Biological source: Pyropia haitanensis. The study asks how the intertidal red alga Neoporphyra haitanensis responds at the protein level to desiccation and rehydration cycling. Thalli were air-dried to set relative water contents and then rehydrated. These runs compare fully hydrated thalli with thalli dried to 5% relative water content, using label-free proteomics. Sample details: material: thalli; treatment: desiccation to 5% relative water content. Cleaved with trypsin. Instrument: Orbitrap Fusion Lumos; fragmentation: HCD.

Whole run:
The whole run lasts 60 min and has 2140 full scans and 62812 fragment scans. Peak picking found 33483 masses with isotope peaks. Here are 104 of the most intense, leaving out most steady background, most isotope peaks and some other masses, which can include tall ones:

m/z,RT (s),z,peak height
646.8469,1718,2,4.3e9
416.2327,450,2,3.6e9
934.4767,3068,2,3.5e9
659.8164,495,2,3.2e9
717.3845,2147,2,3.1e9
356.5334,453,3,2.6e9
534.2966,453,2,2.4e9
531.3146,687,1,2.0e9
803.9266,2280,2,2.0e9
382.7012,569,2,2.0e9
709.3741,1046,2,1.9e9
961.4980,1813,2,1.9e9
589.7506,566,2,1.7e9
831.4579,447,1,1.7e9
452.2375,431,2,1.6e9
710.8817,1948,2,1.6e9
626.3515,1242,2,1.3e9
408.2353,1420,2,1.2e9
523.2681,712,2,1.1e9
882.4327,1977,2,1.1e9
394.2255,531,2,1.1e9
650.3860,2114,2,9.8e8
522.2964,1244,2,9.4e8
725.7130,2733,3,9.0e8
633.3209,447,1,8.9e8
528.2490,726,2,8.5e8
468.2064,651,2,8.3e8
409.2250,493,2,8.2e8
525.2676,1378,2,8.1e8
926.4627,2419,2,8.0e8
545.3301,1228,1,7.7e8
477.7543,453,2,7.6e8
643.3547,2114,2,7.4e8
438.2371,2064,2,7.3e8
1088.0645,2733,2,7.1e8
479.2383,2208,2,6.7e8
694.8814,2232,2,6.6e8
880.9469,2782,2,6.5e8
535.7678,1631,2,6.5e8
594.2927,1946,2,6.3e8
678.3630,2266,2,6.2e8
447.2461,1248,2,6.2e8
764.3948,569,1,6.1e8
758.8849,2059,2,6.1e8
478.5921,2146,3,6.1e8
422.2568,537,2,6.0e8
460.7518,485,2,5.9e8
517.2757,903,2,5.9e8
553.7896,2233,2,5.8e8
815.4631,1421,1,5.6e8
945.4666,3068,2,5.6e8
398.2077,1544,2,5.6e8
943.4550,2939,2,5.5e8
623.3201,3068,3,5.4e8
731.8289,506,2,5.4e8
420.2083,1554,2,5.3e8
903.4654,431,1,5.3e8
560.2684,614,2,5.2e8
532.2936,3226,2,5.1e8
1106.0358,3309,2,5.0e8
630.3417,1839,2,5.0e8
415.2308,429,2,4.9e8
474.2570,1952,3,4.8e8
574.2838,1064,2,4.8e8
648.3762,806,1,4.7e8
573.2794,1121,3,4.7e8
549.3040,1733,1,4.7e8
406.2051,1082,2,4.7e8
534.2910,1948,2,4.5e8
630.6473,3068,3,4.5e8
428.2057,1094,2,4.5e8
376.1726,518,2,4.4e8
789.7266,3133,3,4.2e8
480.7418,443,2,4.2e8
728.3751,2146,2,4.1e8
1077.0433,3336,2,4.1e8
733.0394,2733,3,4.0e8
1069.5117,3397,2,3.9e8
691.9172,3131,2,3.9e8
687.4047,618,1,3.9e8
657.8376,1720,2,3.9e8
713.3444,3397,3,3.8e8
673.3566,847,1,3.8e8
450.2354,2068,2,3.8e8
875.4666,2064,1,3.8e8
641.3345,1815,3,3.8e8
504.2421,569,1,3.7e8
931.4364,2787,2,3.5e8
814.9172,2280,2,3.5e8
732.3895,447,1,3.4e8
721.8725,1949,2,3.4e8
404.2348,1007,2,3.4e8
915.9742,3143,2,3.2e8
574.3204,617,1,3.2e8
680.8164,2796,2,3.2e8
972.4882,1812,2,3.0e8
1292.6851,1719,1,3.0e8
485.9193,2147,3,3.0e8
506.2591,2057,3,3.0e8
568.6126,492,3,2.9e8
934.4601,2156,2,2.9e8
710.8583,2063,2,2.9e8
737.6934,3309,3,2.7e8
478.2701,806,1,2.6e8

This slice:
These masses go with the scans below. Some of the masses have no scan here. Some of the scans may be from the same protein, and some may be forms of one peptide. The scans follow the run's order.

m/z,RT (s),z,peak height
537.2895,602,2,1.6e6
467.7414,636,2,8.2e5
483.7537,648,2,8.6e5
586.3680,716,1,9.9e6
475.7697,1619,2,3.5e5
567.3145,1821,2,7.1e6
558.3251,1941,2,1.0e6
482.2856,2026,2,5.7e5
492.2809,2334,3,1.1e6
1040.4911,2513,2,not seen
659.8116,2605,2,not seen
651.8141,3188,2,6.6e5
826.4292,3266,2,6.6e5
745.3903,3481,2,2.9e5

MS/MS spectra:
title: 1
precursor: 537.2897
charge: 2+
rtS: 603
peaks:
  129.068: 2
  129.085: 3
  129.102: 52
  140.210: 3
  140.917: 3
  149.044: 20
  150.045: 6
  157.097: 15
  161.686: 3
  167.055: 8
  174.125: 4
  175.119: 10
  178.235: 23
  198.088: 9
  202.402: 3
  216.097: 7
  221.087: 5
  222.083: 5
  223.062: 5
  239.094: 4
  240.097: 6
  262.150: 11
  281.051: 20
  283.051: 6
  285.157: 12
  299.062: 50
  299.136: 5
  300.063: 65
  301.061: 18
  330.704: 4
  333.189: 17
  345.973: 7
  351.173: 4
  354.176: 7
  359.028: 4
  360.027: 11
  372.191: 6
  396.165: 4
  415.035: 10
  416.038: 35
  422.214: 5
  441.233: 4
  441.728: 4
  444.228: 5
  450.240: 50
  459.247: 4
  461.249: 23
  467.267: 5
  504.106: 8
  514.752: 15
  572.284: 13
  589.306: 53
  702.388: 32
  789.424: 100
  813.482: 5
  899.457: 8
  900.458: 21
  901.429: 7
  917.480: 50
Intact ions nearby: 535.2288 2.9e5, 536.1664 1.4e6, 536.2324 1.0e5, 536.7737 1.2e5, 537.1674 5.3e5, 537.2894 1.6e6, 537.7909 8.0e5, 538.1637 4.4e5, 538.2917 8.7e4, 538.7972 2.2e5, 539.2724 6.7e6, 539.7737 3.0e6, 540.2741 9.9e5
Candidate peptides:
1) GVQSLQQASR | 0.99
Protein: Uncharacterized protein (I4F81_004513, A0ACC3BWT6, Pyropia yezoensis)
What each peak is: y1 = 175.119, y2 = 262.150, y3 = 333.189, y4 = 461.249, y5 = 589.306, y6 = 702.388, y7 = 789.424, y8 = 917.480, y8^2 = 459.247, b2 = 157.097, b3 = 285.157, b4 = 372.191, b9 = 899.457, y4-NH3 = 444.228, y5-NH3 = 572.284, y8-NH3 = 900.458, y8-H2O^2 = 450.240, b4-H2O = 354.176, b5-H2O = 467.267, a2 = 129.102, int. QS-H2O = 198.088, int. QS = 216.097

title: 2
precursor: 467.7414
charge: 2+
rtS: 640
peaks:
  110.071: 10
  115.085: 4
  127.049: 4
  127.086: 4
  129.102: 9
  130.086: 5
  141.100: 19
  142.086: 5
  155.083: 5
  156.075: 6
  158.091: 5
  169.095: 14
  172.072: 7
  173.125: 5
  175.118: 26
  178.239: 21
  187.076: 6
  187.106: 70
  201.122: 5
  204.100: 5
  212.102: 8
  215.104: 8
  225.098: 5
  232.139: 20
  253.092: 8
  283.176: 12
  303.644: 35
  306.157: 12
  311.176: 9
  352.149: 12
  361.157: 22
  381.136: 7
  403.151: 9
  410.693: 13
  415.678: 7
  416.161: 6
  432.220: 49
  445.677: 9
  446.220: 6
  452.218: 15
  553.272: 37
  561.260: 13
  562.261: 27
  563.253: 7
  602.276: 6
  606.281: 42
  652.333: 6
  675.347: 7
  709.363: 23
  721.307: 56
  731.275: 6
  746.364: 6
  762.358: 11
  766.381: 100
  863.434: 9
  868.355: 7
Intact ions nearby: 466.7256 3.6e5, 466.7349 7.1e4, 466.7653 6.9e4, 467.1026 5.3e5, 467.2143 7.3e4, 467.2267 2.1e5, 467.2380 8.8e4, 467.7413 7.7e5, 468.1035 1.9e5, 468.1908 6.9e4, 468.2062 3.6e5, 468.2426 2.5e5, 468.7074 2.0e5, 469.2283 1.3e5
Candidate peptides:
1) APGGVTGYGR | 0.99
Protein: Uncharacterized protein (I4F81_009395, A0ACC3CAR8, Pyropia yezoensis)
What each peak is: y1 = 175.118, y2 = 232.139, y4 = 452.218, y5 = 553.272, y6 = 652.333, y7 = 709.363, y8 = 766.381, y9 = 863.434, y9^2 = 432.220, b2 = 169.095, y1-NH3 = 158.091, a2 = 141.100, int. PGG = 212.102

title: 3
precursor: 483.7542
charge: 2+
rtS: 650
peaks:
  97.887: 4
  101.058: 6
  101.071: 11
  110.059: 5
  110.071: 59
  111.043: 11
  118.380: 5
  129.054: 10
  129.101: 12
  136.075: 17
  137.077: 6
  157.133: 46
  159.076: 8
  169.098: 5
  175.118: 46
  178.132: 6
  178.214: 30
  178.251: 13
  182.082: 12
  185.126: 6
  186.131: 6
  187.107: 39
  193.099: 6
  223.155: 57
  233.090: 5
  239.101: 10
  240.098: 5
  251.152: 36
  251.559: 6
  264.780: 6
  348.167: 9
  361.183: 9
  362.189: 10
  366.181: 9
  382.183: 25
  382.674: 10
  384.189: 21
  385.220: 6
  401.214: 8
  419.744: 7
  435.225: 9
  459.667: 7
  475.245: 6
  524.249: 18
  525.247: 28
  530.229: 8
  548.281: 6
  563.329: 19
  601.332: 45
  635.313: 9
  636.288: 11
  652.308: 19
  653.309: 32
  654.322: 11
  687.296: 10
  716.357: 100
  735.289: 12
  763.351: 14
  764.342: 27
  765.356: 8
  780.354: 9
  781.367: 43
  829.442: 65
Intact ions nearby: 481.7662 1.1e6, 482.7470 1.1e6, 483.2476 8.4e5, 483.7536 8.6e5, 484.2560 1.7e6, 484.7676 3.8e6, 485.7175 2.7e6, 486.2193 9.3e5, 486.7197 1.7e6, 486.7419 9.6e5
Candidate peptides:
1) HLDSLPER | 0.98
Protein: Uncharacterized protein (I4F81_009069, A0ACC3C9V5, Pyropia yezoensis)
What each peak is: y1 = 175.118, y3 = 401.214, y5 = 601.332, y6 = 716.357, y7 = 829.442, b2 = 251.152, b3 = 366.181, y3-NH3 = 384.189, b3-H2O = 348.167, b5-H2O = 548.281, a2 = 223.155, prec-NH3^2 = 475.245, H immonium = 110.071

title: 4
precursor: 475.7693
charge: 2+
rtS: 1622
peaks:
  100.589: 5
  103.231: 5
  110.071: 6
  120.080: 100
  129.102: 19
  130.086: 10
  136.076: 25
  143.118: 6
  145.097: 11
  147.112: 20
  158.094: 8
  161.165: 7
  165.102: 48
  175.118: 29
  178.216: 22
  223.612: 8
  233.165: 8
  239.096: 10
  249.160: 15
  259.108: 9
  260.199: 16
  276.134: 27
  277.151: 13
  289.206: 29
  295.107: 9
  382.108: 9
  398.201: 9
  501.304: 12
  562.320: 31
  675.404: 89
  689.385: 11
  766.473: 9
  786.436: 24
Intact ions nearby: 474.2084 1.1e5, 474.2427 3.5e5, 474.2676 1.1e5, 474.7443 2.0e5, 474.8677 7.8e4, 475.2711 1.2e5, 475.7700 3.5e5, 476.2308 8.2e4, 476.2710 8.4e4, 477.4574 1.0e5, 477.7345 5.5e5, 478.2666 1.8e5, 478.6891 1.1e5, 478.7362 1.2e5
Candidate peptides:
1) FQLSSQLK | 0.80
Protein: Tryptophan synthase alpha chain (trpA, M9PS25, Pyropia haitanensis), if the peptide is right
What each peak is: y1 = 147.112, y2 = 260.199, y5 = 562.320, y6 = 675.404, b2 = 276.134, y1-H2O = 129.102, y1-NH3 = 130.086, y7-NH3 = 786.436, b2-NH3 = 259.108, F immonium = 120.080

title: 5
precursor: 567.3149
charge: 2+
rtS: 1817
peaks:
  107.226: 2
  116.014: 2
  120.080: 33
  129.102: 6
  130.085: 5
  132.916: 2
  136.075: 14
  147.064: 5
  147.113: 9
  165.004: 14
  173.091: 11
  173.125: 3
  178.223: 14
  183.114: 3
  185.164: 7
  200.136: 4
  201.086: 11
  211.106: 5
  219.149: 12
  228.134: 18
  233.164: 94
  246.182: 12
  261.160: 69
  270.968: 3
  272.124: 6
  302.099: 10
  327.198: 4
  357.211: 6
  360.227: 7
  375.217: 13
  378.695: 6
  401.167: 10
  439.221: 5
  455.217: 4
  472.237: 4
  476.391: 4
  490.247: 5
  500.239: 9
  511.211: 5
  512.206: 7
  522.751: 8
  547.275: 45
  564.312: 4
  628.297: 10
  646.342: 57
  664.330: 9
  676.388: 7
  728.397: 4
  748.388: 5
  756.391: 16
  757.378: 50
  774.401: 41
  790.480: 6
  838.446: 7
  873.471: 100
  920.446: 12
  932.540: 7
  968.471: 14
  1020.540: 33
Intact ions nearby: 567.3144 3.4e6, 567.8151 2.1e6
Candidate peptides:
1) IFVQVGDEVK | 0.99
Protein: Biotin carboxyl carrier protein of acetyl-CoA carboxylase (accB, M9PS05, Pyropia haitanensis)
What each peak is: y1 = 147.113, y2 = 246.182, y3 = 375.217, y4 = 490.247, y5 = 547.275, y6 = 646.342, y7 = 774.401, y8 = 873.471, y9 = 1020.540, b2 = 261.160, b3 = 360.227, y1-H2O = 129.102, y1-NH3 = 130.085, y3-H2O = 357.211, y4-H2O = 472.237, y7-H2O = 756.391, y7-NH3 = 757.378, y7-H2O^2 = 378.695, a2 = 233.164, int. VQ = 228.134, int. VGD = 272.124, int. GDE = 302.099, int. VGDE = 401.167, F immonium = 120.080

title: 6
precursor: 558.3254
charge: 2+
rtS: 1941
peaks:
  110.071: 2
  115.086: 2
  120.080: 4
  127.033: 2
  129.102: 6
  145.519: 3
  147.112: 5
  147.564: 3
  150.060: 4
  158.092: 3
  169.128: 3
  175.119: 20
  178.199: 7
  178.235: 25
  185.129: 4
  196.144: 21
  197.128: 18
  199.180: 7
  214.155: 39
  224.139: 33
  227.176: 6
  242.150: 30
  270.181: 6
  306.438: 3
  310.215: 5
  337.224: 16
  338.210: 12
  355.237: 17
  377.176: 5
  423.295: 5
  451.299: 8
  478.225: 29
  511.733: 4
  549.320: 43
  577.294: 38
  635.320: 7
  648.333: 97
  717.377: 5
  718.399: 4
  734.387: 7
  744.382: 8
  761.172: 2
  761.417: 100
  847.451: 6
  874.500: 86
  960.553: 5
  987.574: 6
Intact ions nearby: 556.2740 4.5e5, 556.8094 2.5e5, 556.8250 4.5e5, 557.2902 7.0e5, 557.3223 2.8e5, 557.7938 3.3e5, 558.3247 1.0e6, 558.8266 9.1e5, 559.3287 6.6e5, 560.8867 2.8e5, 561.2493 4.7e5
Candidate peptides:
1) QLIIAVTSDR | 0.99
Protein: Uncharacterized protein (I4F81_004513, A0ACC3BWT6, Pyropia yezoensis)
What each peak is: y1 = 175.119, y3 = 377.176, y4 = 478.225, y5 = 577.294, y6 = 648.333, y7 = 761.417, y8 = 874.500, y9 = 987.574, b2 = 242.150, b3 = 355.237, y1-NH3 = 158.092, y7-NH3 = 744.382, b2-H2O = 224.139, b3-H2O = 337.224, b3-NH3 = 338.210, a2 = 214.155, prec-H2O^2 = 549.320, int. IA = 185.129, int. LI-CO = 199.180, int. LI = 227.176

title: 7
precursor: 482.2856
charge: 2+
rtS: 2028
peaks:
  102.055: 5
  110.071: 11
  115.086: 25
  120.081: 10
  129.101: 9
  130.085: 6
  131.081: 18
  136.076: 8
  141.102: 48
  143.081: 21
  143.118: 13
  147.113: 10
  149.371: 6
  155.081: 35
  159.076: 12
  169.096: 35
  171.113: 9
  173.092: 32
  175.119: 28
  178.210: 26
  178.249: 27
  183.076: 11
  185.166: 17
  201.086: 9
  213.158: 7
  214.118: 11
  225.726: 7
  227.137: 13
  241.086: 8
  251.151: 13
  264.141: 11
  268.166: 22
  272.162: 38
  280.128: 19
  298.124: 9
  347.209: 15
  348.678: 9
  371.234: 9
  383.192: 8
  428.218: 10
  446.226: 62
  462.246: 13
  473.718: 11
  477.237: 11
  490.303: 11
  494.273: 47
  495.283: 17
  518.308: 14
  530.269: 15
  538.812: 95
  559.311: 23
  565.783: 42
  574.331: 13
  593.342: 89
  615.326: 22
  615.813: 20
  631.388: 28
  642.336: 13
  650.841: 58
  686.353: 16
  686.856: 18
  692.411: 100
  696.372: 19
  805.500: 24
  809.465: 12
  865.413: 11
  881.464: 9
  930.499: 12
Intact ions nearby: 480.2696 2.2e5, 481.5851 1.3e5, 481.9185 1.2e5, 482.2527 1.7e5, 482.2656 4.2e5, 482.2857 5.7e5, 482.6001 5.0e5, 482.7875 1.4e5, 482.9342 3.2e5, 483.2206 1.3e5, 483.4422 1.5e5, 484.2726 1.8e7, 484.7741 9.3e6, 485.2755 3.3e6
Candidate peptides:
1) SAIVVFATR | 0.99
Protein: Uncharacterized protein (I4F81_003450, A0ACC3BS87, Pyropia yezoensis)
What each peak is: y1 = 175.119, y3 = 347.209, y4 = 494.273, y5 = 593.342, y6 = 692.411, y7 = 805.500, b2 = 159.076, b3 = 272.162, b4 = 371.234, y4-NH3 = 477.237, a2 = 131.081, F immonium = 120.081

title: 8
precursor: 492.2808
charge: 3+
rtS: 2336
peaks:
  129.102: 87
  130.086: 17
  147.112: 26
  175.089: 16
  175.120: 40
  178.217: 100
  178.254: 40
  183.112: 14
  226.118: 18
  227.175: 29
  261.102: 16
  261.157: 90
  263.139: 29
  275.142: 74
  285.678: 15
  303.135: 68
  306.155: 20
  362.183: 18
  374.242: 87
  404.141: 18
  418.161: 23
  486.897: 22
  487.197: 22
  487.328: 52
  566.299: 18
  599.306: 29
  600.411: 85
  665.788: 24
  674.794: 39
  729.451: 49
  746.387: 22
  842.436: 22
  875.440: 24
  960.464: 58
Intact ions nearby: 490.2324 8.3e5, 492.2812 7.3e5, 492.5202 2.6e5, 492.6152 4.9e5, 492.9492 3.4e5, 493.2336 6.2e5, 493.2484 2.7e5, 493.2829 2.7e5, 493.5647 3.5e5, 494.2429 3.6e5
Candidate peptides:
1) LKQDNFELLLNK | 0.99
Protein: Biotin carboxyl carrier protein of acetyl-CoA carboxylase (accB, M9PS05, Pyropia haitanensis)
What each peak is: y1 = 147.112, y2 = 261.157, y3 = 374.242, y4 = 487.328, y5 = 600.411, y6 = 729.451, b6 = 746.387, b7 = 875.440, y1-H2O = 129.102, y1-NH3 = 130.086

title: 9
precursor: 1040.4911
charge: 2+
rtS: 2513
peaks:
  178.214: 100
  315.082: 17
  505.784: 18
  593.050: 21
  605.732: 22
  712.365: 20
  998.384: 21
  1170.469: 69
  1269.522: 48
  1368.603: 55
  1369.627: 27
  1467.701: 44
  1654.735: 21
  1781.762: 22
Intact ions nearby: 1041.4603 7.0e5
Candidate peptides:
1) AAGVQWVVVGDENYGEGSSR | 0.60
Protein: Uncharacterized protein (I4F81_007810, A0ACC3C531, Pyropia yezoensis), if the peptide is right
What each peak is: y11 = 1170.469, y12 = 1269.522, y13 = 1368.603, b7 = 712.365

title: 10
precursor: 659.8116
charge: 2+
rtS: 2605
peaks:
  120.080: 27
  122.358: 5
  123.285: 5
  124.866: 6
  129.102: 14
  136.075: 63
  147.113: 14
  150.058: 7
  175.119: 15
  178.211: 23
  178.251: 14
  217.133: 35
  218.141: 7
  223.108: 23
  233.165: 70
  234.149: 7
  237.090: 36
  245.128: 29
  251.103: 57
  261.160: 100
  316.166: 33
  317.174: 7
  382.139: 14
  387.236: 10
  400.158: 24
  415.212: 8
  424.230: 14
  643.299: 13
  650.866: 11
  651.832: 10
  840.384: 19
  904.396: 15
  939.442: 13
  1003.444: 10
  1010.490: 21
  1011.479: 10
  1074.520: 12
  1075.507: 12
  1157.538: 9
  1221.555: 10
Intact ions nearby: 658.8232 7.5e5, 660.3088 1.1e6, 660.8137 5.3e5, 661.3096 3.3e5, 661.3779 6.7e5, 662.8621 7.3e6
Candidate peptides:
1) PFAVGM[Oxidation]GDFFSK | 0.99
Protein: Uncharacterized protein (I4F81_004513, A0ACC3BWT6, Pyropia yezoensis)
What each peak is: y1 = 147.113, y2 = 234.149, y5 = 643.299, y8 = 904.396, y9 = 1003.444, y11 = 1221.555, b2 = 245.128, b3 = 316.166, y1-H2O = 129.102, y8-CH4SO = 840.384, y10-CH4SO = 1010.490, a2 = 217.133, F immonium = 120.080

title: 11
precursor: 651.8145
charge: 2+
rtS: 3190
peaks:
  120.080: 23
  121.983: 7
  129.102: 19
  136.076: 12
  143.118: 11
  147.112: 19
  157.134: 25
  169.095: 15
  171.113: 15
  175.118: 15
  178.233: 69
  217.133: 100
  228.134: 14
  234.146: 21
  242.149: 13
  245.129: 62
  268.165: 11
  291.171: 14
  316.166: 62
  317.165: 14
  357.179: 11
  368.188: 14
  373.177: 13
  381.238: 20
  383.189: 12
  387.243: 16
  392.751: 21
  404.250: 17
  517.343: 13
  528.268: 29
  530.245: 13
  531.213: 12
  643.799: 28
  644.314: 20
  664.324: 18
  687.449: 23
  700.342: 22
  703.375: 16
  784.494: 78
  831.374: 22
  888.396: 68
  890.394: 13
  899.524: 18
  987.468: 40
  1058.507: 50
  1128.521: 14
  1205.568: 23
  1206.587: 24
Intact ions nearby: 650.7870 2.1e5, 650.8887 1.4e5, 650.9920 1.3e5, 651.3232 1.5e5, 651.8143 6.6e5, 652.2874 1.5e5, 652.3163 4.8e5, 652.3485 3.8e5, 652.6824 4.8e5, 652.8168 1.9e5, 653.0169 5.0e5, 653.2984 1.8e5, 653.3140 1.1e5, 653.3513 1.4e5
Relative to scan 10, this peptide measures about 15.99 Da lighter. The peaks in common include scan 10's b2, b3, y1 and y2. Moved by the same mass: that scan's y8 to 888.396, y9 to 987.468, y11 to 1205.568.
Candidate peptides:
1) PFAVGMGDFFSK | 0.99
Protein: Uncharacterized protein (I4F81_004513, A0ACC3BWT6, Pyropia yezoensis)
What each peak is: y1 = 147.112, y2 = 234.146, y6 = 700.342, y7 = 831.374, y8 = 888.396, y9 = 987.468, y10 = 1058.507, y11 = 1205.568, b2 = 245.129, b3 = 316.166, y1-H2O = 129.102, a2 = 217.133, int. AV-CO = 143.118, int. AV = 171.113, int. AVG = 228.134, F immonium = 120.080

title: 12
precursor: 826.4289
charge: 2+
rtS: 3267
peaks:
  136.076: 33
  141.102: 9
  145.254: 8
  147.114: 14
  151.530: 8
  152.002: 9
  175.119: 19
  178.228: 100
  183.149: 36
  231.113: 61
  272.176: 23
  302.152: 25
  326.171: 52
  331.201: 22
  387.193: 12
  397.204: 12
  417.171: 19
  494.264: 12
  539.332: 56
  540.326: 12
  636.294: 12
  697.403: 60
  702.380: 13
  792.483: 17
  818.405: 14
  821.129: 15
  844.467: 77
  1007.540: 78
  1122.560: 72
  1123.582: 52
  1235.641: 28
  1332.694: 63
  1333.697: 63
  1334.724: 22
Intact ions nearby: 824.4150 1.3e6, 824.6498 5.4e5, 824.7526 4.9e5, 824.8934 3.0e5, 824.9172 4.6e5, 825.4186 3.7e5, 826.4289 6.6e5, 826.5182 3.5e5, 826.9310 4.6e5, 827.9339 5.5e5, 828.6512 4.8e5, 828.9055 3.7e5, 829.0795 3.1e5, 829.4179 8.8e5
Candidate peptides:
1) FTAPLDYFGTPGLPR | 0.99
Protein: Uncharacterized protein (I4F81_009069, A0ACC3C9V5, Pyropia yezoensis)
What each peak is: y1 = 175.119, y2 = 272.176, y5 = 539.332, y7 = 697.403, y8 = 844.467, y9 = 1007.540, y10 = 1122.560, y11 = 1235.641, y12 = 1332.694, y13^2 = 702.380, b2-H2O = 231.113, b3-H2O = 302.152, int. PLD = 326.171, Y immonium = 136.076, y12 13C = 1333.697

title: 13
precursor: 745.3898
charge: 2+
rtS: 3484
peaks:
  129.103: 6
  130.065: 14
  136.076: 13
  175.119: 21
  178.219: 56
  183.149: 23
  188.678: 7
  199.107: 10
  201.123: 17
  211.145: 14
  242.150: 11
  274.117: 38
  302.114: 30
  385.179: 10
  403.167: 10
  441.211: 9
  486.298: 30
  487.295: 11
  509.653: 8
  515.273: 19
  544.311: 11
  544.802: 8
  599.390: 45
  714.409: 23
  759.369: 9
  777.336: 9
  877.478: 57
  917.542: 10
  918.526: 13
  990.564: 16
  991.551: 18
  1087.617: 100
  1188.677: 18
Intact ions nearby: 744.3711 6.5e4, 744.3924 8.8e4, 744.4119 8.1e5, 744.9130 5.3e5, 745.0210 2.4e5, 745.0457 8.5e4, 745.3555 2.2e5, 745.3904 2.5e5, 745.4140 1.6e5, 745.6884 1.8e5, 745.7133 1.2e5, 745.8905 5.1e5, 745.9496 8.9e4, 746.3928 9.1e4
Candidate peptides:
1) DWTPLYDLPTLR | 0.99
Protein: Uncharacterized protein (I4F81_009069, A0ACC3C9V5, Pyropia yezoensis)
What each peak is: y1 = 175.119, y4 = 486.298, y5 = 599.390, y6 = 714.409, y7 = 877.478, y8 = 990.564, y9 = 1087.617, y9^2 = 544.311, y10 = 1188.677, b2 = 302.114, b3 = 403.167, a2 = 274.117, int. PL-CO = 183.149, int. TP = 199.107, int. PL = 211.145, Y immonium = 136.076

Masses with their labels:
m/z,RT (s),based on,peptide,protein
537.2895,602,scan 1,GVQSLQQASR,Uncharacterized protein (A0ACC3BWT6)
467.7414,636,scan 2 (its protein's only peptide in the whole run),APGGVTGYGR,Uncharacterized protein (A0ACC3CAR8) (rests on one peptide)
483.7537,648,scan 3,HLDSLPER,Uncharacterized protein (A0ACC3C9V5)
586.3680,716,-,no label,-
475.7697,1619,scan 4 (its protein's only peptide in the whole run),FQLSSQLK (uncertain),"trpA, if the peptide is right (rests on one peptide)"
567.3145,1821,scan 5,IFVQVGDEVK,accB
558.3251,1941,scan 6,QLIIAVTSDR,Uncharacterized protein (A0ACC3BWT6)
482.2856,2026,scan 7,SAIVVFATR,Uncharacterized protein (A0ACC3BS87)
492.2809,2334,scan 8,LKQDNFELLLNK,accB
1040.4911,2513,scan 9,AAGVQWVVVGDENYGEGSSR (uncertain),"Uncharacterized protein (A0ACC3C531), if the peptide is right"
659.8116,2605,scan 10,PFAVGM[Oxidation]GDFFSK,Uncharacterized protein (A0ACC3BWT6)
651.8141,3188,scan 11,PFAVGMGDFFSK,Uncharacterized protein (A0ACC3BWT6)
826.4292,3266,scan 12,FTAPLDYFGTPGLPR,Uncharacterized protein (A0ACC3C9V5)
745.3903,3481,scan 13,DWTPLYDLPTLR,Uncharacterized protein (A0ACC3C9V5)

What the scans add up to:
- Scans 1, 6, 10 and 11: 3 peptides of Uncharacterized protein (I4F81_004513, A0ACC3BWT6, Pyropia yezoensis). These scans cover residues 208-229 and 253-262 of its 462 residues.
- Scans 3, 12 and 13: 3 peptides of Uncharacterized protein (I4F81_009069, A0ACC3C9V5, Pyropia yezoensis). These scans cover residues 217-231, 530-537 and 702-713 of its 781 residues.
- Scans 5 and 8: 2 peptides of Biotin carboxyl carrier protein of acetyl-CoA carboxylase (accB, M9PS05, Pyropia haitanensis). These scans cover residues 25-36 and 101-110 of its 157 residues.